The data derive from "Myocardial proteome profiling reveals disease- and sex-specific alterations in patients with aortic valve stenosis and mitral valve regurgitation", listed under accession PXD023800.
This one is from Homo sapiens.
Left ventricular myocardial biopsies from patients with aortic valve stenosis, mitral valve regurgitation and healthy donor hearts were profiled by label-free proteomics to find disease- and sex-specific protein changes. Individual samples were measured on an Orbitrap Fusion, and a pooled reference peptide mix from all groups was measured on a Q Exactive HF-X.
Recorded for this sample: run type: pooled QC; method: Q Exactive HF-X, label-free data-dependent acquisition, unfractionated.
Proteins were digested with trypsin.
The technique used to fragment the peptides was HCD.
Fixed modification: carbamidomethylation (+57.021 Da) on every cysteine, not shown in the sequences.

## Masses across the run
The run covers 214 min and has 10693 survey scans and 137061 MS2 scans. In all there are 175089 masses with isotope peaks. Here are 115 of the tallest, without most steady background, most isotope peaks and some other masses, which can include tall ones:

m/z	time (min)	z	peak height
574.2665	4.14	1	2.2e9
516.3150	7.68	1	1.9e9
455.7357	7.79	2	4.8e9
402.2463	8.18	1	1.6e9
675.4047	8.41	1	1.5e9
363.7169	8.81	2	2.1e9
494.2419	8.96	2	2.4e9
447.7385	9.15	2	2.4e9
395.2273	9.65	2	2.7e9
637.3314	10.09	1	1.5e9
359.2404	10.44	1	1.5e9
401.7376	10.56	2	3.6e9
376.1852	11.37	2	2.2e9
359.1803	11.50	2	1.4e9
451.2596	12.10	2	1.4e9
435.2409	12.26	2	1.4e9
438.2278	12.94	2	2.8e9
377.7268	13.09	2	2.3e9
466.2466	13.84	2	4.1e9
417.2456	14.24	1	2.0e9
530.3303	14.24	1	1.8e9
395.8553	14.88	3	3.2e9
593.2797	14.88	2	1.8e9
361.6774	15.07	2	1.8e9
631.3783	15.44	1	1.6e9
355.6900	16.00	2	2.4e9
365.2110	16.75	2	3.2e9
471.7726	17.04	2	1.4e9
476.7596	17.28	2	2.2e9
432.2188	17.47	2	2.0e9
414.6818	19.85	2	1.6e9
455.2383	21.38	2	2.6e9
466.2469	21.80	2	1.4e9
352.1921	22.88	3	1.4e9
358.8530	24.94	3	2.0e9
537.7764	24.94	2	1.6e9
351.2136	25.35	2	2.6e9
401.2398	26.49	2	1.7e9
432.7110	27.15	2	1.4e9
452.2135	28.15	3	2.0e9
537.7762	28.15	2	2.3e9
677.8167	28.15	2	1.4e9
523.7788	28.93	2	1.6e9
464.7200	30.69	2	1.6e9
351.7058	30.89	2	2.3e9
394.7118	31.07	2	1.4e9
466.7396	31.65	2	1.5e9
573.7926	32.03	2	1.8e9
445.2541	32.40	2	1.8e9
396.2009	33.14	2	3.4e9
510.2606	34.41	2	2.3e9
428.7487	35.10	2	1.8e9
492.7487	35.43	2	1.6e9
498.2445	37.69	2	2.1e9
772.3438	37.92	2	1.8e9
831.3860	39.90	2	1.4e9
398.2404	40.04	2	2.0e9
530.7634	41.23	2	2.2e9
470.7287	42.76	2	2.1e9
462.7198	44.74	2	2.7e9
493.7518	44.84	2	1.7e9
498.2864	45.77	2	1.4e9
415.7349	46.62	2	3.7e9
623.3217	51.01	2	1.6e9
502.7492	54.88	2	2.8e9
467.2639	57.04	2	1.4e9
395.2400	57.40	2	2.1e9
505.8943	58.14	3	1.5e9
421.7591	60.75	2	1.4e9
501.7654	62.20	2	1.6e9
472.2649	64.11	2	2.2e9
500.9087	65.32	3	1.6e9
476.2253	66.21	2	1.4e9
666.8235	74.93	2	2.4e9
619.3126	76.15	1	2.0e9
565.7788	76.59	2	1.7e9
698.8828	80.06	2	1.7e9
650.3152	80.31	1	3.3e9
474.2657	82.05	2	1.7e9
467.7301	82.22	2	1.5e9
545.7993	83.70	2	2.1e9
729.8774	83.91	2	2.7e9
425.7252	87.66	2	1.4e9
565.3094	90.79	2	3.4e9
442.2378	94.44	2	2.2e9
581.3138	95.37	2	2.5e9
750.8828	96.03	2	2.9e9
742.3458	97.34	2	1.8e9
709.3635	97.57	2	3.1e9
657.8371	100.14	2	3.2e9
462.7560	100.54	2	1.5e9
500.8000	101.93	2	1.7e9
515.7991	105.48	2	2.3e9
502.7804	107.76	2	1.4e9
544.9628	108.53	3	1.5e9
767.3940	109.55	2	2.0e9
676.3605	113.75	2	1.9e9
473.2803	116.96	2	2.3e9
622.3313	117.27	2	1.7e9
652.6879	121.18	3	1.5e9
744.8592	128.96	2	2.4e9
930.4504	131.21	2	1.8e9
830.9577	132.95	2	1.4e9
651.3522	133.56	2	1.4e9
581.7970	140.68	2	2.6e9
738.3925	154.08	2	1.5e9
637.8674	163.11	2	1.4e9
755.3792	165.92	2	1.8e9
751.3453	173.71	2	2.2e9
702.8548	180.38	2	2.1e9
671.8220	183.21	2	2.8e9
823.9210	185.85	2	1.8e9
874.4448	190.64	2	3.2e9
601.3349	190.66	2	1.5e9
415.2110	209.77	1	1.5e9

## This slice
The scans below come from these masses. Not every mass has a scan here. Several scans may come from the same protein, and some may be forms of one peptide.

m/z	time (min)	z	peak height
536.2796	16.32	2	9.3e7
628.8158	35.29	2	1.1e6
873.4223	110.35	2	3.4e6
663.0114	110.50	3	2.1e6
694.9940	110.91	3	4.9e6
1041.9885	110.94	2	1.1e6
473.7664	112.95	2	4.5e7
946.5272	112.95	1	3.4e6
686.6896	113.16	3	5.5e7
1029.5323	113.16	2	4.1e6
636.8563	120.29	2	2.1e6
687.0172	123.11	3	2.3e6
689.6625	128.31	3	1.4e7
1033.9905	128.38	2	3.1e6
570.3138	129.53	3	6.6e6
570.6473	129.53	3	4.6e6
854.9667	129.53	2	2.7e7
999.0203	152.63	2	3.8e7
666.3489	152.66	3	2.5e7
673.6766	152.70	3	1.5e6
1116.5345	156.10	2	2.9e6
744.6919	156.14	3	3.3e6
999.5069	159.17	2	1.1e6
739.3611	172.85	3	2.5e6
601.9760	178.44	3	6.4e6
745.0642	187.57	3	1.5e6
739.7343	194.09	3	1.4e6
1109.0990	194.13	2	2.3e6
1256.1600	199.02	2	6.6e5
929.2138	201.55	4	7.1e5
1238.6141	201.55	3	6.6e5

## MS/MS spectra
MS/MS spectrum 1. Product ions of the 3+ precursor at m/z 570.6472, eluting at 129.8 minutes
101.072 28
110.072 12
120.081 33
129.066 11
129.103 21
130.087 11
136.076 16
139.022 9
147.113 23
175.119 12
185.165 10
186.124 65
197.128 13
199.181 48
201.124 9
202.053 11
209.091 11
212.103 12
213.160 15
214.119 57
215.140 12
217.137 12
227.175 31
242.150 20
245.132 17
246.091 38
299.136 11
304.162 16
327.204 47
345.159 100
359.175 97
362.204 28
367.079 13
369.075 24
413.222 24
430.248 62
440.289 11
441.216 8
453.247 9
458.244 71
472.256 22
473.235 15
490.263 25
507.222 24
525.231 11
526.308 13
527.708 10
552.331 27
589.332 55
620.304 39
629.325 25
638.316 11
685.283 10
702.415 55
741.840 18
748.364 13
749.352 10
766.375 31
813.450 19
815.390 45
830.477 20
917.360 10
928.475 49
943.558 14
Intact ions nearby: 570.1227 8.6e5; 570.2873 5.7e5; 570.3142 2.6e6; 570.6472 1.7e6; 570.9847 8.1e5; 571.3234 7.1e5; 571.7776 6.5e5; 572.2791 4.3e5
Rank 1: EPSPNLQLQIVQSQK via the M+1 peak
Confidence: 99%
From: Titin (TTN, Q8WZ42)
Matched peaks: 589.33 = y5 | 702.42 = y6 | 620.30 = b6-H2O | 766.38 = b7 | 101.07 = Imm-Q | 362.20 = y3 | 490.26 = y4 | 507.22 = b5-H2O | 147.11 = y1 | 472.26 = y4-H2O | 129.10 = y1-H2O | 830.48 = y7 | 813.45 = y7-NH3 | 473.24 = y4-NH3 | 943.56 = y8 | 748.36 = b7-H2O | 130.09 = y1-NH3 | 209.09 = b2-H2O | 638.32 = b6 | 525.23 = b5 | 299.14 = internal SPN | 749.35 = b7-NH3 | 453.25 = internal PNLQ

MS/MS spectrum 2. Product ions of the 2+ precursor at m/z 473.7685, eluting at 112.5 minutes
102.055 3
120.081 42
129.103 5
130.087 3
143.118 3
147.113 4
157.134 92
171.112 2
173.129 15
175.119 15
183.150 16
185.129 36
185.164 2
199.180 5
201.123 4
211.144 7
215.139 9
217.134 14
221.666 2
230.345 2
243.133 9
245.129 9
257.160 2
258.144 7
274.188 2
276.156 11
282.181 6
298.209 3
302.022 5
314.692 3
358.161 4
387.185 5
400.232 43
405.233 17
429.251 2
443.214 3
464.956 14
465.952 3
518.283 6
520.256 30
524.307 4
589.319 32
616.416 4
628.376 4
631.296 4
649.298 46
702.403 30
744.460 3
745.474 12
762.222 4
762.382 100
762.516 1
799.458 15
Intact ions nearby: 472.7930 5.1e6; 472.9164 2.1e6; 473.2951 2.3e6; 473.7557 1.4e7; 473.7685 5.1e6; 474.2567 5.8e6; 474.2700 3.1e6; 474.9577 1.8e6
Rank 1: FPLALEEK
Confidence: 99%
From: Titin (TTN, Q8WZ42)
Matched peaks: 400.23 = y7++ | 120.08 = Imm-F | 589.32 = y5 | 702.40 = y6 | 799.46 = y7 | 217.13 = a2 | 276.16 = y2 | 245.13 = b2 | 258.14 = y2-H2O | 282.18 = internal PLA | 518.28 = y4 | 129.10 = y1-H2O | 387.19 = y3-H2O | 147.11 = y1 | 524.31 = internal PLALE | 130.09 = y1-NH3 | 443.21 = internal ALEE | 102.06 = Imm-E | 429.25 = b4

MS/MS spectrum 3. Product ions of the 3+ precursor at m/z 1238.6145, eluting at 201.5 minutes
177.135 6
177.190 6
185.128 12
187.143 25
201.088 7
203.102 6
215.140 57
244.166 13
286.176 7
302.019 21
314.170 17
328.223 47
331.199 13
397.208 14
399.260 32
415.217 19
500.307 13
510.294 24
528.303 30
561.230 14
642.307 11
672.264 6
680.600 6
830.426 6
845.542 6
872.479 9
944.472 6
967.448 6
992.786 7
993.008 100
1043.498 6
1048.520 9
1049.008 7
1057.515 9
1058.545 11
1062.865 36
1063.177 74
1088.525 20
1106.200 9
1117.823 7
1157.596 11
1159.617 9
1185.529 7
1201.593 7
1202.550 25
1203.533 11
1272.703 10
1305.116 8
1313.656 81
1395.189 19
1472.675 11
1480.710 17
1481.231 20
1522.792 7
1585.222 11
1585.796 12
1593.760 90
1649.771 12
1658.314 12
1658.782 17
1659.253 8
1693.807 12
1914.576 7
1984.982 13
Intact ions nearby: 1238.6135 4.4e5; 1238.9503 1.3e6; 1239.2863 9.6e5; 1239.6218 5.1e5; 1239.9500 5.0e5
Rank 1: TLLAEPEGNYPQSSIEPPMHSYLTSVAEEVLSPK
Confidence: 99%
From: Titin (TTN, Q8WZ42)
Matched peaks: 993.01 = y18++ | 1593.76 = y29++ | 1313.66 = b12 | 215.14 = b2 | 328.22 = b3 | 399.26 = b4 | 528.30 = b5 | 187.14 = a2 | 510.29 = b5-H2O | 1088.53 = b10 | 1395.19 = y25++ | 1480.71 = y27++ | 314.17 = y3-NH3 | 561.23 = internal PEGNY | 1984.98 = y18 | 244.17 = y2 | 500.31 = a5 | 331.20 = y3 | 1649.77 = y30-NH3++ | 1658.31 = y30++ | 1693.81 = y31++ | 185.13 = internal LA | 1157.60 = y21++ | 642.31 = internal PQSSIE | 1272.70 = y12 | 872.48 = y8 | 1057.52 = y19++ | 1048.52 = y19-H2O++ | 1159.62 = y11 | 1049.01 = y19-NH3++ | 201.09 = internal AE | 1522.79 = y14 | 944.47 = y17++ | 830.43 = y15++

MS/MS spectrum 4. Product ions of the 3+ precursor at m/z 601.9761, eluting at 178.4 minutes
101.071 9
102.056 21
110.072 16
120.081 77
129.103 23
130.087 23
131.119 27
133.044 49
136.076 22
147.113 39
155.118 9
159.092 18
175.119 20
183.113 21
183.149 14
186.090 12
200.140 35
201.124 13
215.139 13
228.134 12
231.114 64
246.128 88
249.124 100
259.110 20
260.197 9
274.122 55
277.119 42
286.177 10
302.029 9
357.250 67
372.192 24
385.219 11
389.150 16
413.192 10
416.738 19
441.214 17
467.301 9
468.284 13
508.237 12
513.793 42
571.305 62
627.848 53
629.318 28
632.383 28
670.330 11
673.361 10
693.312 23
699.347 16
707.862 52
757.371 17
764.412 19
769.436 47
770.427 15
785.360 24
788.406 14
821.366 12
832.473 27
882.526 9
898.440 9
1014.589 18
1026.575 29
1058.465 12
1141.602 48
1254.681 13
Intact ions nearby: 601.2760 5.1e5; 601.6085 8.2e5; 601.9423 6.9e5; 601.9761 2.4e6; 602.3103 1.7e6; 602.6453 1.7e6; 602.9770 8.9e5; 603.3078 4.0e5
Rank 1: EFLCIN[Deamidated]GSIHFQPLK
Confidence: 99%
From: Titin (TTN, Q8WZ42)
Matched peaks: 249.12 = a2 | 246.13 = internal LC-CO | 120.08 = Imm-F | 357.25 = y3 | 571.31 = y10++ | 274.12 = internal LC | 627.85 = y11++ | 707.86 = y12++ | 133.04 = Imm-C(cam) | 1141.60 = y10 | 769.44 = y6 | 277.12 = b2 | 513.79 = y9++ | 147.11 = y1 | 1026.58 = y9 | 632.38 = y5 | 372.19 = b3-H2O | 130.09 = y1-NH3 | 129.10 = y1-H2O | 183.11 = internal SI-H2O | 102.06 = a1 | 259.11 = b2-H2O | 110.07 = Imm-H | 389.15 = internal CIN[Deamidated] | 699.35 = y12-NH3++ | 1254.68 = y11 | 201.12 = internal SI | 468.28 = y4-NH3 | 385.22 = y6++ | 413.19 = internal HFQ | 101.07 = Imm-Q | 467.30 = y4-H2O | 882.53 = y7 | 260.20 = y2

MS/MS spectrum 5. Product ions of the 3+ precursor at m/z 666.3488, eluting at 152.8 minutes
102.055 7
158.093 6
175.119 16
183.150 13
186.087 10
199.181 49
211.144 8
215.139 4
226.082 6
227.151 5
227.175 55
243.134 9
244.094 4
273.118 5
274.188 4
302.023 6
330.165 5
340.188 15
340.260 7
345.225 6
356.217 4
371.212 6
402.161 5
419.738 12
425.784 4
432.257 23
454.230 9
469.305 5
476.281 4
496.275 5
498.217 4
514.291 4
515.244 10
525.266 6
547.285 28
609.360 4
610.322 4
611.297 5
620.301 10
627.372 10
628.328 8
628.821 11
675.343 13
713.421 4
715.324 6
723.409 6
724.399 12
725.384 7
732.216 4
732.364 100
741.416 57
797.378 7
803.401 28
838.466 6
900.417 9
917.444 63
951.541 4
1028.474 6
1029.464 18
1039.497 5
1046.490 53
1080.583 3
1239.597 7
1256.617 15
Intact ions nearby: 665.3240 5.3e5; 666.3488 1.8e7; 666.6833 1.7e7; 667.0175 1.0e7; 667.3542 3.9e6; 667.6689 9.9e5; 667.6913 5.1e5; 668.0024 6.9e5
Rank 1: ILIESANPLENAGQDSAVR
Confidence: 99%
From: Titin (TTN, Q8WZ42)
Matched peaks: 732.36 = y7 | 917.44 = y9 | 741.42 = b7 | 227.18 = b2 | 1046.49 = y10 | 199.18 = a2 | 803.40 = y8 | 547.29 = y5 | 432.26 = y4 | 1029.46 = y10-NH3 | 175.12 = y1 | 1256.62 = y12 | 340.19 = internal PLE | 183.15 = internal PL-CO | 675.34 = y6 | 628.82 = y12++ | 186.09 = internal AN | 620.30 = y12-NH3++ | 627.37 = b6 | 454.23 = internal NPLE | 243.13 = internal IE | 900.42 = y9-NH3 | 211.14 = internal PL | 340.26 = b3 | 102.06 = Imm-E | 1239.60 = y12-NH3 | 838.47 = b8 | 525.27 = internal PLENA | 1028.47 = y10-H2O | 158.09 = y1-NH3 | 226.08 = internal EN-H2O | 345.23 = y3 | 723.41 = b7-H2O | 469.31 = b4 | 330.17 = internal IES | 402.16 = internal ESAN | 273.12 = internal SAN | 215.14 = internal IE-CO | 609.36 = b6-H2O | 356.22 = internal LIE | 244.09 = internal EN | 274.19 = y2 | 713.42 = a7

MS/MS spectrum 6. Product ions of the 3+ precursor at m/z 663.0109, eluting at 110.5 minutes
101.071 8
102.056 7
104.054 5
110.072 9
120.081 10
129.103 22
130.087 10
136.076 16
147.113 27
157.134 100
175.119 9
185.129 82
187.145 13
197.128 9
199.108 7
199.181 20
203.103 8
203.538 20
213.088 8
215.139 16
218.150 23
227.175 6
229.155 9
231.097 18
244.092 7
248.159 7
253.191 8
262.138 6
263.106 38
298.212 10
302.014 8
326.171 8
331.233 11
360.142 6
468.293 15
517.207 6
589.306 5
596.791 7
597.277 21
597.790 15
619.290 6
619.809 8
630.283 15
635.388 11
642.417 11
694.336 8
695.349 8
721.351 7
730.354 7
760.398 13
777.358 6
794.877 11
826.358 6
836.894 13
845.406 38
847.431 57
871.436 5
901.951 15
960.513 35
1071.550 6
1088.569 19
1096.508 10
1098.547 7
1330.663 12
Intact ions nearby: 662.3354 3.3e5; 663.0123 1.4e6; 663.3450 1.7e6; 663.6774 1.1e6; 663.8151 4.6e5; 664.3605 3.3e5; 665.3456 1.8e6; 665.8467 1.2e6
Rank 1: ALITEENQQLSYEHIAK
Confidence: 99%
From: Titin (TTN, Q8WZ42)
Matched peaks: 157.13 = a2 | 185.13 = b2 | 847.43 = y7 | 845.41 = y14++ | 960.51 = y8 | 147.11 = y1 | 218.15 = y2 | 129.10 = y1-H2O | 199.18 = internal LI-CO | 1088.57 = y9 | 231.10 = internal TE | 136.08 = Imm-Y | 215.14 = internal IT | 468.29 = y4 | 901.95 = y15++ | 187.15 = internal IT-CO | 836.89 = y14-NH3++ | 760.40 = y6 | 1330.66 = y11 | 794.88 = y13++ | 331.23 = y3 | 298.21 = b3 | 130.09 = y1-NH3 | 110.07 = Imm-H | 197.13 = internal IT-H2O | 101.07 = Imm-Q | 203.10 = internal TE-CO | 213.09 = internal TE-H2O | 721.35 = y12-H2O++ | 730.35 = y12++ | 102.06 = Imm-E | 244.09 = internal EN | 1071.55 = y9-NH3 | 360.14 = internal TEE | 517.21 = internal SYEH | 227.18 = internal LI

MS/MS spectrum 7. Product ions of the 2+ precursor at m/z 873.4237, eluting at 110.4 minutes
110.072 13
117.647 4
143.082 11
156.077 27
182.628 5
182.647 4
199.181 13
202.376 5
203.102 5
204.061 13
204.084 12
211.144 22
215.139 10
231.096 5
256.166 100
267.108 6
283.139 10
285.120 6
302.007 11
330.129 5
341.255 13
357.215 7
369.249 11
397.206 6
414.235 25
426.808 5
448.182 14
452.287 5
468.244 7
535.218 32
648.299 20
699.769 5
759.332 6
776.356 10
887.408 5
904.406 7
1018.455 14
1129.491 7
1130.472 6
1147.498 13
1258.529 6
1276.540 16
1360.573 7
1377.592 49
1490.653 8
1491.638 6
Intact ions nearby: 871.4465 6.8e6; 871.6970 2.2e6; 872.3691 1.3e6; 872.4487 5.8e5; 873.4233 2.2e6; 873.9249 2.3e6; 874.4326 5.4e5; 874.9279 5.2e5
Rank 1: AALITEENQQLSYEH
Confidence: 99%
From: Titin (TTN, Q8WZ42)
Matched peaks: 256.17 = b3 | 1377.59 = y11 | 535.22 = y4 | 156.08 = y1 | 648.30 = y5 | 1276.54 = y10 | 448.18 = y3 | 1018.46 = y8 | 341.26 = a4 | 1147.50 = y9 | 110.07 = Imm-H | 143.08 = b2 | 369.25 = b4 | 215.14 = internal IT | 776.36 = y6 | 904.41 = y7 | 1129.49 = y9-H2O | 1360.57 = y11-NH3 | 285.12 = y2 | 1130.47 = y9-NH3 | 1258.53 = y10-H2O | 759.33 = y6-NH3 | 267.11 = y2-H2O | 452.29 = b5-H2O | 231.10 = internal TE | 203.10 = internal TE-CO

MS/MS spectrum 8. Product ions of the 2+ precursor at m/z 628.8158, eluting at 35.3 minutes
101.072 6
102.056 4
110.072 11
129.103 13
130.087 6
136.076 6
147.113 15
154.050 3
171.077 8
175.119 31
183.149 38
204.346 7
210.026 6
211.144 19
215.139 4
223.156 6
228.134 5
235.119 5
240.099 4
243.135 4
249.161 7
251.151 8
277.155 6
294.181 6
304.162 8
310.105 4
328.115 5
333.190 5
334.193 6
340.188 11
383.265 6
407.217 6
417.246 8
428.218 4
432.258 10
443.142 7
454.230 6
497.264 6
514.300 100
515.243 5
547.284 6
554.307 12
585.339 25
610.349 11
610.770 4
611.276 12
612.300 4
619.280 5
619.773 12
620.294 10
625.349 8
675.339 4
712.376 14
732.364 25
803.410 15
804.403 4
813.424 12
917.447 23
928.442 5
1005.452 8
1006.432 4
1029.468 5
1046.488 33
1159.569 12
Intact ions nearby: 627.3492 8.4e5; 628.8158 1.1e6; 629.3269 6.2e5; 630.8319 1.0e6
Relative to scan 5, this peptide measures about 740.41 Da lighter. Shared peaks include that scan's y1, y4, y5, y6, y7, y8, y9 and y10.
Rank 1: PLENAGQDSAVR
Confidence: 99%
From: Titin (TTN, Q8WZ42)
Matched peaks: 183.15 = a2 | 1046.49 = y10 | 175.12 = y1 | 732.36 = y7 | 917.45 = y9 | 211.14 = b2 | 803.41 = y8 | 1159.57 = y11 | 340.19 = b3 | 432.26 = y4 | 454.23 = b4 | 547.28 = y5 | 101.07 = Imm-Q | 1029.47 = y10-NH3 | 102.06 = Imm-E | 675.34 = y6

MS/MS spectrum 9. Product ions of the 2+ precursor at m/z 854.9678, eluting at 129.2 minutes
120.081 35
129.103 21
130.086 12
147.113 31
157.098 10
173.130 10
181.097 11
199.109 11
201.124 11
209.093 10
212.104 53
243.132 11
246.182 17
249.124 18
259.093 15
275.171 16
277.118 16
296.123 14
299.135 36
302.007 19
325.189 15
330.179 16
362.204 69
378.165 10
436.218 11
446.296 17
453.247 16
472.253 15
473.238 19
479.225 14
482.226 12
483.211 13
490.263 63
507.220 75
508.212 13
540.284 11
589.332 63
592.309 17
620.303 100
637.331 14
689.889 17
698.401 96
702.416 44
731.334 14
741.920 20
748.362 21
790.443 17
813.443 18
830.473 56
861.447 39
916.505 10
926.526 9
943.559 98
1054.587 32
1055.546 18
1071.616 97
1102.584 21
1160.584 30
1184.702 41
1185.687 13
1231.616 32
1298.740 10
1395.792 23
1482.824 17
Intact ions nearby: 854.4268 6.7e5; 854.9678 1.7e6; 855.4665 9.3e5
Rank 1: EPSPNLQLQIVQSQK
Confidence: 99%
From: Titin (TTN, Q8WZ42)
Matched peaks: 620.30 = b6-H2O | 943.56 = y8 | 1071.62 = y9 | 698.40 = y12++ | 507.22 = b5-H2O | 362.20 = y3 | 490.26 = y4 | 589.33 = y5 | 830.47 = y7 | 212.10 = internal PN | 702.42 = y6 | 1184.70 = y10 | 861.45 = b8-H2O | 299.14 = internal SPN | 1054.59 = y9-NH3 | 147.11 = y1 | 1395.79 = y12 | 1102.58 = b10-H2O | 129.10 = y1-H2O | 748.36 = b7-H2O | 741.92 = y13++ | 473.24 = y4-NH3 | 813.44 = y7-NH3 | 790.44 = y14++ | 1482.82 = y13 | 689.89 = y12-NH3++ | 275.17 = y2 | 453.25 = internal PNLQ | 472.25 = y4-H2O | 325.19 = internal PNL | 296.12 = b3-H2O | 637.33 = internal PSPNLQ | 130.09 = y1-NH3 | 199.11 = a2 | 209.09 = b2-H2O | 1298.74 = y11 | 926.53 = y8-NH3

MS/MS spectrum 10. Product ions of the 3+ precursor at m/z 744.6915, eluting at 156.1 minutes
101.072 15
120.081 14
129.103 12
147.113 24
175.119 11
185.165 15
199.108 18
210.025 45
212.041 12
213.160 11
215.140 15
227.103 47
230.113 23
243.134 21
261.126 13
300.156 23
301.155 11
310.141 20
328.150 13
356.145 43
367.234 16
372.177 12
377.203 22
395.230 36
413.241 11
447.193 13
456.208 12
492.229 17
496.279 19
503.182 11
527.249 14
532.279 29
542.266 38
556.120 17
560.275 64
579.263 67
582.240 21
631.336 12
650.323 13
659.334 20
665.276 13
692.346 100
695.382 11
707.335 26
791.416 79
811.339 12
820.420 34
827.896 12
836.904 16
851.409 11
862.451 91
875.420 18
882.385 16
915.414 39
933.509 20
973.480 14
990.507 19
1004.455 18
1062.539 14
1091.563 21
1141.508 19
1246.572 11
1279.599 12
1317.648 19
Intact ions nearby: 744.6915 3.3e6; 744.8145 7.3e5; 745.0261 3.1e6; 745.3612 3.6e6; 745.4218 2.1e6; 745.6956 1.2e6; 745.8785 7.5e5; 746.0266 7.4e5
Rank 1: EGILM[Oxidation]PEEPETQAVLSDTEK
Confidence: 99%
From: Titin (TTN, Q8WZ42)
Matched peaks: 692.35 = y6 | 862.45 = y8 | 791.42 = y7 | 579.26 = y5 | 560.28 = b5 | 227.10 = internal PE | 356.15 = internal PEE | 915.41 = b8 | 542.27 = b5-H2O | 395.23 = b4-H2O | 532.28 = a5 | 147.11 = y1 | 300.16 = b3 | 230.11 = internal TQ | 377.20 = y3 | 582.24 = internal PEEPE | 1091.56 = y10 | 659.33 = y12++ | 310.14 = internal PET-H2O | 1141.51 = b10 | 1317.65 = y12 | 990.51 = y9 | 496.28 = b5-CH4SO | 199.11 = internal PE-CO | 492.23 = y4 | 836.90 = y15++ | 101.07 = Imm-Q | 185.17 = internal VL-CO | 527.25 = internal PETQA | 973.48 = y9-NH3 | 261.13 = internal LM[Oxidation] | 650.32 = y12-H2O++ | 328.15 = internal PET | 129.10 = y1-H2O | 456.21 = internal PETQ | 827.90 = y15-H2O++ | 413.24 = b4 | 503.18 = internal M[Oxidation]PEE | 213.16 = internal VL

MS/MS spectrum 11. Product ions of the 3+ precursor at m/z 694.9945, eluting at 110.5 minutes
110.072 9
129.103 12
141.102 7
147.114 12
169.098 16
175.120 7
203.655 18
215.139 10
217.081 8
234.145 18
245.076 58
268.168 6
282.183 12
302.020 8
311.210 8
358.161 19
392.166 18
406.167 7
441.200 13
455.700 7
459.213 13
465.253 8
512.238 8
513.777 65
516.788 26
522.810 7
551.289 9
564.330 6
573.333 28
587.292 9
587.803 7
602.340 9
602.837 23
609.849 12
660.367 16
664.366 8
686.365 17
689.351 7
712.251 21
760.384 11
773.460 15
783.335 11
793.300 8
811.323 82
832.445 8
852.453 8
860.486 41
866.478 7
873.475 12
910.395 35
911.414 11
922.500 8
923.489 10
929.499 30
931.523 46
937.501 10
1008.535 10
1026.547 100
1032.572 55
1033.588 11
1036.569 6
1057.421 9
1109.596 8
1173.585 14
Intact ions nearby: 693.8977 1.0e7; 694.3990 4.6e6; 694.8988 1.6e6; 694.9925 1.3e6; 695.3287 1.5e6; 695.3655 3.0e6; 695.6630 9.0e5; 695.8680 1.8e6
Rank 1: EEHSDNVVM[Oxidation]PPDQIIESK
Confidence: 90%
From: Titin (TTN, Q8WZ42)
Matched peaks: 1026.55 = y9 | 811.32 = b7 | 513.78 = y9++ | 910.40 = b8 | 929.50 = y8 | 712.25 = b6 | 234.15 = y2 | 686.37 = y12++ | 1173.59 = y10 | 129.10 = y1-H2O | 147.11 = y1 | 1008.54 = y9-H2O | 1057.42 = b9 | 587.29 = y10++ | 110.07 = Imm-H | 217.08 = internal ES | 664.37 = internal PPDQII | 832.45 = y7 | 465.25 = y8++ | 455.70 = b8++ | 406.17 = b7++

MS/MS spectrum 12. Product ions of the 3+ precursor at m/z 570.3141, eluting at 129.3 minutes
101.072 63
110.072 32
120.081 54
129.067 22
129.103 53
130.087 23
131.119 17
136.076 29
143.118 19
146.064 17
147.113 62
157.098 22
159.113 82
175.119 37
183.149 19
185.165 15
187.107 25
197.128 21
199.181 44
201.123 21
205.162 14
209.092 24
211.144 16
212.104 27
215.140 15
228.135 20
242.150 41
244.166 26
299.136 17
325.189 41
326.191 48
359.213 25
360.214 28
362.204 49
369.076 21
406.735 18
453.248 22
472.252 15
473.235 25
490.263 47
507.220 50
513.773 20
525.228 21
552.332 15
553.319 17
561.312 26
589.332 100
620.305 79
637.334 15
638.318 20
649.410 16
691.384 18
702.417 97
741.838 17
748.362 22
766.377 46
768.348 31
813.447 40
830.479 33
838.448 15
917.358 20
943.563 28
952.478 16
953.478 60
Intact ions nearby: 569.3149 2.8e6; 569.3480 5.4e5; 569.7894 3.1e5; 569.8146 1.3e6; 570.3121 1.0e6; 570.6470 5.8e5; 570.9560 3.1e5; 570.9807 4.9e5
The same neutral mass as scan 9, in a different charge state and at about the same time. Recurring here: that scan's y1, y3, y4, y5, y6, y7 and y8.
Rank 1: EPSPNLQLQIVQSQK
Confidence: 99%
From: Titin (TTN, Q8WZ42)
Matched peaks: 589.33 = y5 | 702.42 = y6 | 620.31 = b6-H2O | 101.07 = Imm-Q | 147.11 = y1 | 129.10 = y1-H2O | 507.22 = b5-H2O | 362.20 = y3 | 490.26 = y4 | 766.38 = b7 | 325.19 = internal PNL | 813.45 = y7-NH3 | 830.48 = y7 | 943.56 = y8 | 473.24 = y4-NH3 | 209.09 = b2-H2O | 130.09 = y1-NH3 | 748.36 = b7-H2O | 453.25 = internal PNLQ | 525.23 = b5 | 638.32 = b6 | 406.74 = y7-H2O++ | 299.14 = internal SPN | 637.33 = internal PSPNLQ | 472.25 = y4-H2O

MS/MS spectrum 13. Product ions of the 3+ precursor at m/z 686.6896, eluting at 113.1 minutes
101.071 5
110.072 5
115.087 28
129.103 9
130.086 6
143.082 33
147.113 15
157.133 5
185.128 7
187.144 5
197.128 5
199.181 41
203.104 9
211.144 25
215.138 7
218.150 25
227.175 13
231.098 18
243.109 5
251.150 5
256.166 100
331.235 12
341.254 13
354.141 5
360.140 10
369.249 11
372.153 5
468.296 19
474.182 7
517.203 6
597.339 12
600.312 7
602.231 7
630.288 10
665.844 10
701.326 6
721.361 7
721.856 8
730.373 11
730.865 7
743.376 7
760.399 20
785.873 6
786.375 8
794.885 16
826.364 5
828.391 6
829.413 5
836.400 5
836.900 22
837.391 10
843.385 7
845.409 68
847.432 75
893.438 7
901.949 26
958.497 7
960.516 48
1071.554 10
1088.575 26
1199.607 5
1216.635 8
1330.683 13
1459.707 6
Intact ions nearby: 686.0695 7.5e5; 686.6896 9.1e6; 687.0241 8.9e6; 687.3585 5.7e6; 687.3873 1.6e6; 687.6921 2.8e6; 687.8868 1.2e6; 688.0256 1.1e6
Compared with scan 6, this peptide measures about 71.04 Da heavier. The peaks in common include that scan's y6, y7, y8, y9, y11, y13++, y14++ and y15++. Moved by the same mass: scan 6's b2 to 256.17 (b3 here), b3 to 369.25 (b4 here).
Rank 1: AALITEENQQLSYEHIAK
Confidence: 99%
From: Titin (TTN, Q8WZ42)
Matched peaks: 256.17 = b3 | 847.43 = y7 | 845.41 = y14++ | 960.52 = y8 | 199.18 = internal LI-CO | 143.08 = b2 | 115.09 = a2 | 901.95 = y15++ | 1088.58 = y9 | 218.15 = y2 | 836.90 = y14-NH3++ | 760.40 = y6 | 468.30 = y4 | 231.10 = internal TE | 794.89 = y13++ | 147.11 = y1 | 341.25 = a4 | 1330.68 = y11 | 227.18 = internal LI | 331.24 = y3 | 597.34 = y5 | 369.25 = b4 | 1071.55 = y9-NH3 | 360.14 = internal TEE | 665.84 = y11++ | 203.10 = internal TE-CO | 129.10 = y1-H2O | 721.86 = y12-NH3++ | 786.38 = y13-NH3++ | 1216.64 = y10 | 743.38 = y6-NH3 | 600.31 = y10-NH3++ | 958.50 = y16++ | 721.36 = y12-H2O++ | 893.44 = y15-NH3++ | 474.18 = internal TEEN | 215.14 = internal IT | 185.13 = internal AL | 130.09 = y1-NH3 | 517.20 = internal SYEH | 1459.71 = y12 | 785.87 = y13-H2O++ | 110.07 = Imm-H | 836.40 = y14-H2O++ | 1199.61 = y10-NH3 | 101.07 = Imm-Q | 354.14 = internal ENQ-H2O | 243.11 = internal NQ | 187.14 = internal IT-CO | 372.15 = internal ENQ | 157.13 = internal AL-CO | 251.15 = internal HI | 197.13 = internal IT-H2O

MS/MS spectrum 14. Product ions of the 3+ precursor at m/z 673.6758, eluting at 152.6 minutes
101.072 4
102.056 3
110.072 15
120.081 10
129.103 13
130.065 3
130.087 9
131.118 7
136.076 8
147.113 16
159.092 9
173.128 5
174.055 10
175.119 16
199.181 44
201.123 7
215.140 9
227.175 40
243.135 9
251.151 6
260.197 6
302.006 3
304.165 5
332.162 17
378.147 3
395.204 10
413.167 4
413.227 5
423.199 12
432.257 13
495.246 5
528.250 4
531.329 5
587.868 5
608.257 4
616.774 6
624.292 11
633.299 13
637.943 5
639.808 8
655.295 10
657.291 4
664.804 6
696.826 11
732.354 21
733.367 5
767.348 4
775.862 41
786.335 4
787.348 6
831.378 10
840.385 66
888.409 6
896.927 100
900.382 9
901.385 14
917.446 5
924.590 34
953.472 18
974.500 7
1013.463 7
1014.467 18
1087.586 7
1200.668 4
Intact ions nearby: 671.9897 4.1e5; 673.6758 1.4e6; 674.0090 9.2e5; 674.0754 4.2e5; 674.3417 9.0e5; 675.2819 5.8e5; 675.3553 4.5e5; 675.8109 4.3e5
Relative to scan 5, this peptide measures about 21.98 Da heavier. Recurring here: scan 5's b2, y1, y4 and y9. Shifted by that mass, divided by the ion's charge: that scan's y12++ to 639.81.
Rank 1: ILIESANPLENAGQDSAVR, carrying a sodium ion in place of a proton (+21.982 Da) at an undetermined site
Confidence: 90%
From: Titin (TTN, Q8WZ42)
Matched peaks: 896.93 = y17++ | 840.39 = y16++ | 199.18 = a2 | 775.86 = y15++ | 227.18 = b2 | 953.47 = y18++ | 175.12 = y1 | 432.26 = y4 | 696.83 = y13++ | 831.38 = y16-H2O++ | 243.14 = internal IE | 215.14 = internal IE-CO | 639.81 = y12++ | 888.41 = y17-NH3++ | 917.45 = y9 | 767.35 = y15-NH3++ | 101.07 = Imm-Q | 102.06 = Imm-E

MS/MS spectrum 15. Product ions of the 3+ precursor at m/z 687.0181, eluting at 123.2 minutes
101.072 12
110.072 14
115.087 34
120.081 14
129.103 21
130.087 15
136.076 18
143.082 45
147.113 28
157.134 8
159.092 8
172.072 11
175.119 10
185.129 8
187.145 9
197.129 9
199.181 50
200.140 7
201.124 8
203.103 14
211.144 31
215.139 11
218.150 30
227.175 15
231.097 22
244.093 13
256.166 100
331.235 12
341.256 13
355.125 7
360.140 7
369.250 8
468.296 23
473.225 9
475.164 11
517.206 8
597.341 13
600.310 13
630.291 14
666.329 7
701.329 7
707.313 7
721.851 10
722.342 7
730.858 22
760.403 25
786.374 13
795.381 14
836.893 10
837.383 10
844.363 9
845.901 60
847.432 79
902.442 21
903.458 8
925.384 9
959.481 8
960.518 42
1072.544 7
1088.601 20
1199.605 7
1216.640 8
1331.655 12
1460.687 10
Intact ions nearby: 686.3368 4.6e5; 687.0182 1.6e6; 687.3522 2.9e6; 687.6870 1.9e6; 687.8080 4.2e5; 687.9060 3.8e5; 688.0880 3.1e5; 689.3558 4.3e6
Compared with scan 13, this peptide measures about 0.99 Da heavier. The peaks in common include that scan's y2, y3, y4, y5, y6, y7, y8 and y10. Moved by the same mass, divided by the ion's charge: scan 13's y11 to 1331.66, y11++ to 666.33, y13++ to 795.38, y14++ to 845.90, y15++ to 902.44.
Rank 1: AALITEEN[Deamidated]QQLSYEHIAK
Confidence: 95%
From: Titin (TTN, Q8WZ42)
Matched peaks: 256.17 = b3 | 847.43 = y7 | 845.90 = y14++ | 199.18 = internal LI-CO | 143.08 = b2 | 960.52 = y8 | 115.09 = a2 | 218.15 = y2 | 147.11 = y1 | 760.40 = y6 | 468.30 = y4 | 730.86 = y12++ | 231.10 = internal TE | 902.44 = y15++ | 129.10 = y1-H2O | 136.08 = Imm-Y | 227.18 = internal LI | 130.09 = y1-NH3 | 110.07 = Imm-H | 203.10 = internal TE-CO | 795.38 = y13++ | 597.34 = y5 | 786.37 = y13-H2O++ | 600.31 = y10-NH3++ | 244.09 = internal N[Deamidated]Q | 341.26 = a4 | 101.07 = Imm-Q | 331.24 = y3 | 1331.66 = y11 | 215.14 = internal IT | 837.38 = y14-NH3++ | 721.85 = y12-H2O++ | 836.89 = y14-H2O++ | 473.23 = internal ITEE | 197.13 = internal IT-H2O | 187.15 = internal IT-CO | 369.25 = b4 | 1216.64 = y10 | 157.13 = internal AL-CO | 185.13 = internal AL | 201.12 = y2-NH3 | 517.21 = internal SYEH | 1199.61 = y10-NH3 | 200.14 = y2-H2O | 360.14 = internal TEE | 666.33 = y11++ | 722.34 = y12-NH3++

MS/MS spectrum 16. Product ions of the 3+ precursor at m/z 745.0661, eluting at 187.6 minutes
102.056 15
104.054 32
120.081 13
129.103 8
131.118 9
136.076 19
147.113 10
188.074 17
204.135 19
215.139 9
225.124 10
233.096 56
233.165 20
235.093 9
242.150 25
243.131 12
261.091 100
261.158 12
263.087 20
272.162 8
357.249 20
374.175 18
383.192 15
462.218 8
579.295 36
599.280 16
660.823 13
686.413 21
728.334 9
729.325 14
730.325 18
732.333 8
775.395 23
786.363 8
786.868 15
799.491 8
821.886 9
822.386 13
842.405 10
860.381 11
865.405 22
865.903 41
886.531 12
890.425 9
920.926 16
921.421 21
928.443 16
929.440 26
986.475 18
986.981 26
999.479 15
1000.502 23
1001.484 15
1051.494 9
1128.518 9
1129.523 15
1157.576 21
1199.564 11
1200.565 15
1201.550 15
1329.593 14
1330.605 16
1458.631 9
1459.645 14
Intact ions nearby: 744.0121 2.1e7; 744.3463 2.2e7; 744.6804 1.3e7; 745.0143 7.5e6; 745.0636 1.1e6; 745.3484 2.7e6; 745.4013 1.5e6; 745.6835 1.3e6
Rank 1: IFPSAM[Oxidation]SIEQINSLTVEPLK
Confidence: 90%
From: Titin (TTN, Q8WZ42)
Matched peaks: 104.05 = Imm-M | 686.41 = y6 | 233.17 = a2 | 357.25 = y3 | 102.06 = Imm-E | 120.08 = Imm-F | 261.16 = b2 | 886.53 = y8 | 147.11 = y1 | 732.33 = b7-H2O | 799.49 = y7 | 129.10 = y1-H2O
Looks chimeric with: MELQSALEEAEASLEHEEGK, 3+, precursor 744.01. Ions: 204.14 = y2 | 261.09 = b2 | 374.18 = b3 | 462.22 = y4 | 599.28 = y5 | 928.44 = y8 | 999.48 = y9 | 1128.52 = y10

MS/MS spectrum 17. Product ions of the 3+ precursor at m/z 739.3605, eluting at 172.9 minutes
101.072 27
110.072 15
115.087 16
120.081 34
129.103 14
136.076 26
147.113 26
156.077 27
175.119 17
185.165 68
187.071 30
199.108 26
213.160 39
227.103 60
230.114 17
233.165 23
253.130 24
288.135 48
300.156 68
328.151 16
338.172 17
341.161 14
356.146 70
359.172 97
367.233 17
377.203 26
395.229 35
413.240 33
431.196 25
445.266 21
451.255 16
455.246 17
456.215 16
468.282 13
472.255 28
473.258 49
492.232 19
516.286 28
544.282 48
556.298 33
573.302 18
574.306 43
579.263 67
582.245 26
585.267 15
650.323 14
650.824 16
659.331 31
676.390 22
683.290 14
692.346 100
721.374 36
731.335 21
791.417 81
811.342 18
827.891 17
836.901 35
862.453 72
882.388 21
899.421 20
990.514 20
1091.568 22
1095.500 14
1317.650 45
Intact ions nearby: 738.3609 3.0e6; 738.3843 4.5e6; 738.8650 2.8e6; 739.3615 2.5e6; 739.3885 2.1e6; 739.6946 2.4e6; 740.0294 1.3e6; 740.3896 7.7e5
Relative to scan 10, the neutral mass is about 15.99 Da lighter. Shared peaks include that scan's y6, y7, y8, y9, y10, y12, y12++ and y15++. Shifted by that mass: scan 10's b5 to 544.28, b8 to 899.42.
Rank 1: EGILMPEEPETQAVLSDTEK
Confidence: 99%
From: Titin (TTN, Q8WZ42)
Matched peaks: 692.35 = y6 | 791.42 = y7 | 862.45 = y8 | 356.15 = internal PEE | 300.16 = b3 | 185.17 = internal VL-CO | 579.26 = y5 | 227.10 = internal PE | 544.28 = b5 | 1317.65 = y12 | 213.16 = internal VL | 395.23 = b4-H2O | 836.90 = y15++ | 413.24 = b4 | 659.33 = y12++ | 187.07 = b2 | 516.29 = a5 | 101.07 = Imm-Q | 582.25 = internal PEEPE | 147.11 = y1 | 377.20 = y3 | 199.11 = internal PE-CO | 1091.57 = y10 | 990.51 = y9 | 899.42 = b8 | 492.23 = y4 | 827.89 = y15-H2O++ | 230.11 = internal TQ | 650.82 = y12-NH3++ | 328.15 = internal PET | 129.10 = y1-H2O | 650.32 = y12-H2O++ | 683.29 = internal PEEPET

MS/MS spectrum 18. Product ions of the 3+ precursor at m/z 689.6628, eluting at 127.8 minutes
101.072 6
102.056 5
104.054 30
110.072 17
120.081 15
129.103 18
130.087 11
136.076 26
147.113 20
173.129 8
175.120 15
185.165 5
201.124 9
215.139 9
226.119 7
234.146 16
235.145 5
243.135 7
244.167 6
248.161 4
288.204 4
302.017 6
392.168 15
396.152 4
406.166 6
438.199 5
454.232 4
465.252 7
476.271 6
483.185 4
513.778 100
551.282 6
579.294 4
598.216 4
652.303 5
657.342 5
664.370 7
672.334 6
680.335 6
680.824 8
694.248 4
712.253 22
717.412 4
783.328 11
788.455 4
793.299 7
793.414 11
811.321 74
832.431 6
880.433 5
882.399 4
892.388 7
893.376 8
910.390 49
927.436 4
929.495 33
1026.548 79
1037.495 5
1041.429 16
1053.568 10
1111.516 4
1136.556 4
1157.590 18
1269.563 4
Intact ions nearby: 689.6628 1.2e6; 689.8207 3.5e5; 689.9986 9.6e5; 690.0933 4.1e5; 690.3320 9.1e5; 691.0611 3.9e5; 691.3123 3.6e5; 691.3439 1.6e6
Relative to scan 11, the neutral mass is about 16.00 Da lighter. Shared peaks include scan 11's b7++, b8, y1, y2, y8, y8++, y9 and y9++. Shifted by that mass, divided by the ion's charge: that scan's b9 to 1041.43, y10 to 1157.59, y10++ to 579.29.
Rank 1: EEHSDNVVMPPDQIIESK
Confidence: 99%
From: Titin (TTN, Q8WZ42)
Matched peaks: 513.78 = y9++ | 1026.55 = y9 | 811.32 = b7 | 910.39 = b8 | 929.50 = y8 | 104.05 = Imm-M | 712.25 = b6 | 147.11 = y1 | 129.10 = y1-H2O | 1157.59 = y10 | 110.07 = Imm-H | 234.15 = y2 | 1041.43 = b9 | 130.09 = y1-NH3 | 783.33 = a7 | 215.14 = internal IE-CO | 892.39 = b8-H2O | 664.37 = internal PPDQII | 465.25 = y8++ | 243.14 = internal IE | 476.27 = y4 | 551.28 = internal PPDQI | 406.17 = b7++ | 101.07 = Imm-Q | 438.20 = internal PPDQ | 102.06 = a1 | 694.25 = b6-H2O | 396.15 = b3 | 882.40 = a8 | 598.22 = b5 | 717.41 = y6 | 579.29 = y10++ | 483.19 = b4 | 454.23 = internal PDQI

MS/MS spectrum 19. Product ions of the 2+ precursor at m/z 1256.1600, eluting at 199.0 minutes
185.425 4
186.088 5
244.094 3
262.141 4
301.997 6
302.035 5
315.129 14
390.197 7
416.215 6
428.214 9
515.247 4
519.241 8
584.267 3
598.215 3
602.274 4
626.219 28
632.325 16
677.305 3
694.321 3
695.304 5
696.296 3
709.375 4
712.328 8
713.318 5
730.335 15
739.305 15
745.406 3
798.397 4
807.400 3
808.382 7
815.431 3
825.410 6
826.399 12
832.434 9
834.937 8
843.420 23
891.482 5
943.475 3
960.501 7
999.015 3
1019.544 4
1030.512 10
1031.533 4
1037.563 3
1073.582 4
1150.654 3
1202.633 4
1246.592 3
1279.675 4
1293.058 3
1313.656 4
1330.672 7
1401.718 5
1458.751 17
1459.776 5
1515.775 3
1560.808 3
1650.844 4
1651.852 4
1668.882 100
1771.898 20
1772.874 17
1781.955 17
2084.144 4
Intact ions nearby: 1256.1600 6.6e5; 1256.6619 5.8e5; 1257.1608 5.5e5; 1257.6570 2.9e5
Rank 1: ANELSSQLPLGAQELQSILEQDK
Confidence: 90%
From: Titin (TTN, Q8WZ42)
Matched peaks: 1668.88 = y15 | 843.42 = b8 | 1781.96 = y16 | 1458.75 = y13 | 632.33 = y5 | 730.34 = b7 | 315.13 = b3 | 826.40 = b8-NH3 | 428.21 = b4 | 832.43 = y7 | 712.33 = b7-H2O | 834.94 = y15++ | 519.24 = y4 | 960.50 = y8 | 1330.67 = y11 | 390.20 = y3 | 416.22 = internal LSSQ | 825.41 = b8-H2O | 1401.72 = y12 | 713.32 = b7-NH3 | 186.09 = b2 | 891.48 = y16++ | 1313.66 = y11-NH3 | 515.25 = b5 | 1073.58 = y9 | 1651.85 = y15-NH3 | 602.27 = b6 | 1202.63 = y10 | 1650.84 = y15-H2O | 262.14 = y2 | 745.41 = y6 | 584.27 = b6-H2O | 943.48 = y8-NH3 | 999.02 = y18++ | 244.09 = internal NE

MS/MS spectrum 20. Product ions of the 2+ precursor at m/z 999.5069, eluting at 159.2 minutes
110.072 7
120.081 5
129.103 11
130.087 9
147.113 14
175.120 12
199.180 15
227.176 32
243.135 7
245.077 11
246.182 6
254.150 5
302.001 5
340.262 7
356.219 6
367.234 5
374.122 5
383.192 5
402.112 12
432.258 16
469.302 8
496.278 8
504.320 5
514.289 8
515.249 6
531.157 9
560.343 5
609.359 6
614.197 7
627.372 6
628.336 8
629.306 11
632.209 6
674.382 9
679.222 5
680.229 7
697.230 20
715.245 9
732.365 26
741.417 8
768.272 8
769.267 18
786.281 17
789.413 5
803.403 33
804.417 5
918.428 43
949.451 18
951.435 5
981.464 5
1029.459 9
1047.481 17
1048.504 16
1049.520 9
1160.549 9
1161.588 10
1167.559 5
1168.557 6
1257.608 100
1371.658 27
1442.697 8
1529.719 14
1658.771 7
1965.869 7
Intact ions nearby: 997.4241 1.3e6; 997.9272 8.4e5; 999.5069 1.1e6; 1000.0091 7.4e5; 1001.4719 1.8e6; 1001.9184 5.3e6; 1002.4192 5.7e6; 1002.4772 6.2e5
Compared with scan 5, the neutral mass is about 0.97 Da heavier. Recurring here: that scan's b3, b4, b6, b7, y1, y4, y7 and y8. Moved by the same mass, divided by the ion's charge: scan 5's y9 to 918.43, y10 to 1047.48, y12 to 1257.61, y12++ to 629.31.
Rank 1: ILIESANPLEN[Deamidated]AGQDSAVR
Confidence: 99%
From: Titin (TTN, Q8WZ42)
Matched peaks: 1257.61 = y12 | 918.43 = y9 | 803.40 = y8 | 227.18 = b2 | 1371.66 = y13 | 732.37 = y7 | 1047.48 = y10 | 432.26 = y4 | 199.18 = a2 | 1529.72 = y15 | 175.12 = y1 | 245.08 = internal EN[Deamidated] | 629.31 = y12++ | 1029.46 = y10-H2O | 1160.55 = y11 | 469.30 = b4 | 1442.70 = y14 | 741.42 = b7 | 340.26 = b3 | 1658.77 = y16 | 243.14 = internal IE | 356.22 = internal LIE | 609.36 = b6-H2O | 627.37 = b6

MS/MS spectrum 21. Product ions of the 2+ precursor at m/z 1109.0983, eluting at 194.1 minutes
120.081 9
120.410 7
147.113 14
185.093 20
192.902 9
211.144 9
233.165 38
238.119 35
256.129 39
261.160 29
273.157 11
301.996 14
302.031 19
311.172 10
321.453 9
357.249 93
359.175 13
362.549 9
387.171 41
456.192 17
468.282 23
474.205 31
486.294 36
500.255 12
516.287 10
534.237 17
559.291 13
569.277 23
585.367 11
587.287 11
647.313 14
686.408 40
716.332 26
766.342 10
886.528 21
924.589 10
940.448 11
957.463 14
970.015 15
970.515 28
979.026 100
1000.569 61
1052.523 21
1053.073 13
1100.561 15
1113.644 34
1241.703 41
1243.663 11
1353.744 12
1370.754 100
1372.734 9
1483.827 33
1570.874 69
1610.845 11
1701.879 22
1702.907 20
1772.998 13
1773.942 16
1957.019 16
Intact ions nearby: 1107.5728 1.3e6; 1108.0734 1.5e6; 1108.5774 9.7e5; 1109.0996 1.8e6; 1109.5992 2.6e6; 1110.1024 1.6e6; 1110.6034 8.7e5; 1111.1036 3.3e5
Compared with scan 16, this peptide measures about 15.99 Da lighter. Recurring here: scan 16's b2, y1, y3, y6 and y8.
Rank 1: IFPSAMSIEQINSLTVEPLK
Confidence: 99%
From: Titin (TTN, Q8WZ42)
Matched peaks: 979.03 = y18++ | 1370.75 = y12 | 357.25 = y3 | 1570.87 = y14 | 1000.57 = y9 | 1241.70 = y11 | 387.17 = internal PSAM | 686.41 = y6 | 256.13 = internal PSA | 233.17 = a2 | 486.29 = y4 | 238.12 = internal PSA-H2O | 1113.64 = y10 | 1483.83 = y13 | 474.21 = internal PSAMS | 261.16 = b2 | 970.52 = y18-NH3++ | 716.33 = b7-H2O | 468.28 = y4-H2O | 1701.88 = y15 | 886.53 = y8 | 185.09 = internal PS | 1957.02 = y18 | 1100.56 = parent-NH3++ | 970.02 = y18-H2O++ | 147.11 = y1 | 647.31 = b6 | 1353.74 = y12-NH3 | 587.29 = internal PSAMSI | 585.37 = y5 | 516.29 = b5 | 120.08 = Imm-F | 211.14 = internal PL

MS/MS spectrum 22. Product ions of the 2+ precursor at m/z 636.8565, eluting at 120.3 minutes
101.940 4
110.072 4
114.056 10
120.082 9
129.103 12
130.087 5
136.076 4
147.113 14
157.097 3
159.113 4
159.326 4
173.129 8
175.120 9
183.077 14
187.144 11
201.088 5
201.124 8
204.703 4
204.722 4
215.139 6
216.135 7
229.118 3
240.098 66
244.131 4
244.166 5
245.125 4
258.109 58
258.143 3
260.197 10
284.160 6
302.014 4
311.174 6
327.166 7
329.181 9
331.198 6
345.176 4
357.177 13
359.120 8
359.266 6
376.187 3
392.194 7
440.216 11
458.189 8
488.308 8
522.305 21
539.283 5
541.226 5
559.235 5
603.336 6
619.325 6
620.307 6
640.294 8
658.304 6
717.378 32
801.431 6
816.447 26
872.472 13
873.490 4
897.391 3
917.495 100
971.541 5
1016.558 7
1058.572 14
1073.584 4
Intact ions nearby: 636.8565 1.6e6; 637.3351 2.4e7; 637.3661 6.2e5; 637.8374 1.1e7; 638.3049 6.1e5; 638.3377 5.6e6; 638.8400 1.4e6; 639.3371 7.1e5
Against scan 3, this peptide measures about 2441.12 Da lighter. Shared peaks include scan 3's y2, y3 and y8.
Rank 1: LTSVAEEVLSPK
Confidence: 90%
From: Titin (TTN, Q8WZ42)
Matched peaks: 1058.57 = y10 | 147.11 = y1 | 872.47 = y8 | 129.10 = y1-H2O | 187.14 = a2 | 331.20 = y3 | 284.16 = b3-H2O | 215.14 = b2 | 801.43 = y7 | 130.09 = y1-NH3 | 971.54 = y9 | 244.17 = y2

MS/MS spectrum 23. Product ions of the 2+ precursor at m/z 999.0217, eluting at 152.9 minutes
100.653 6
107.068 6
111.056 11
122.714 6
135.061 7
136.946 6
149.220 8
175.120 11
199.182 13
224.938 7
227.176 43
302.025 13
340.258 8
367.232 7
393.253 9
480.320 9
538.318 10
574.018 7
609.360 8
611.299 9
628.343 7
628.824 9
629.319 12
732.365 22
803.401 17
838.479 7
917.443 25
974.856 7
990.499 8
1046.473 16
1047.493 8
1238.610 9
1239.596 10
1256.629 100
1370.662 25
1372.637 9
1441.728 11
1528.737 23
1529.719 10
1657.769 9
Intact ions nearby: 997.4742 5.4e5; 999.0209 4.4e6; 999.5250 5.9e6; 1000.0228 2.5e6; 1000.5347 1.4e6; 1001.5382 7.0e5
Same neutral mass as scan 5, at another charge and at about the same time. Shared peaks include scan 5's b8, y1, y7, y8, y9, y10, y12 and y12++.
Rank 1: ILIESANPLENAGQDSAVR
Confidence: 99%
From: Titin (TTN, Q8WZ42)
Matched peaks: 1256.63 = y12 | 227.18 = b2 | 1370.66 = y13 | 917.44 = y9 | 1528.74 = y15 | 732.37 = y7 | 803.40 = y8 | 1046.47 = y10 | 199.18 = a2 | 175.12 = y1 | 1441.73 = y14 | 1239.60 = y12-NH3 | 538.32 = b5-H2O | 1657.77 = y16 | 1238.61 = y12-H2O | 628.82 = y12++ | 609.36 = b6-H2O | 340.26 = b3 | 990.50 = parent-NH3++ | 838.48 = b8

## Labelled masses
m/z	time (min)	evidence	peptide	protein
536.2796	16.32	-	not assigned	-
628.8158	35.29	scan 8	PLENAGQDSAVR	TTN
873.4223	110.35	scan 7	AALITEENQQLSYEH	TTN
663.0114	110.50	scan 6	ALITEENQQLSYEHIAK	TTN
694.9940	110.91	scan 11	EEHSDNVVM[Oxidation]PPDQIIESK	TTN
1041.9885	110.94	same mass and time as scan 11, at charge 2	EEHSDNVVM[Oxidation]PPDQIIESK	TTN
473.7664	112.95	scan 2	FPLALEEK	TTN
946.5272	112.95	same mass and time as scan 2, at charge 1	FPLALEEK	TTN
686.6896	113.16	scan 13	AALITEENQQLSYEHIAK	TTN
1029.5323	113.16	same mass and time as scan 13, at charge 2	AALITEENQQLSYEHIAK	TTN
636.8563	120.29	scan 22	LTSVAEEVLSPK	TTN
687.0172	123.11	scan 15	AALITEEN[Deamidated]QQLSYEHIAK	TTN
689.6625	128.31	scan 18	EEHSDNVVMPPDQIIESK	TTN
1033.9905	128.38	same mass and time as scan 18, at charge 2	EEHSDNVVMPPDQIIESK	TTN
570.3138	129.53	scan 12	EPSPNLQLQIVQSQK	TTN
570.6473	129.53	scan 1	EPSPNLQLQIVQSQK via the M+1 peak	TTN
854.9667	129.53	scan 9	EPSPNLQLQIVQSQK	TTN
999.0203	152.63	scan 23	ILIESANPLENAGQDSAVR	TTN
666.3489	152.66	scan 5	ILIESANPLENAGQDSAVR	TTN
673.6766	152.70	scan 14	ILIESANPLENAGQDSAVR, carrying a sodium ion in place of a proton (+21.982 Da) at an undetermined site	TTN
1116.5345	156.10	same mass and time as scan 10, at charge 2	EGILM[Oxidation]PEEPETQAVLSDTEK	TTN
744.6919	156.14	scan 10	EGILM[Oxidation]PEEPETQAVLSDTEK	TTN
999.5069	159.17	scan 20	ILIESANPLEN[Deamidated]AGQDSAVR	TTN
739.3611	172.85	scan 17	EGILMPEEPETQAVLSDTEK	TTN
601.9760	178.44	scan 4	EFLCIN[Deamidated]GSIHFQPLK	TTN
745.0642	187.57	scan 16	IFPSAM[Oxidation]SIEQINSLTVEPLK	TTN
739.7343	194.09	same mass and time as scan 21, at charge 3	IFPSAMSIEQINSLTVEPLK	TTN
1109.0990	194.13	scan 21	IFPSAMSIEQINSLTVEPLK	TTN
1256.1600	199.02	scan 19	ANELSSQLPLGAQELQSILEQDK	TTN
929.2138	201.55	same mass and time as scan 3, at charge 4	TLLAEPEGNYPQSSIEPPMHSYLTSVAEEVLSPK	TTN
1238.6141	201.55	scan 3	TLLAEPEGNYPQSSIEPPMHSYLTSVAEEVLSPK	TTN

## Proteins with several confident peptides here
- Scans 1, 2, 3, 4, 5, 6, 7, 8, 9, 10, 11, 12, 13, 14, 15, 16, 17, 18, 19, 20, 21, 22 and 23: 14 peptides of Titin (TTN, Q8WZ42). These scans cover residues 3765-3805, 3813-3842, 3847-3920, 3986-4004, 4013-4020 and 4026-4043 of its 34350 residues.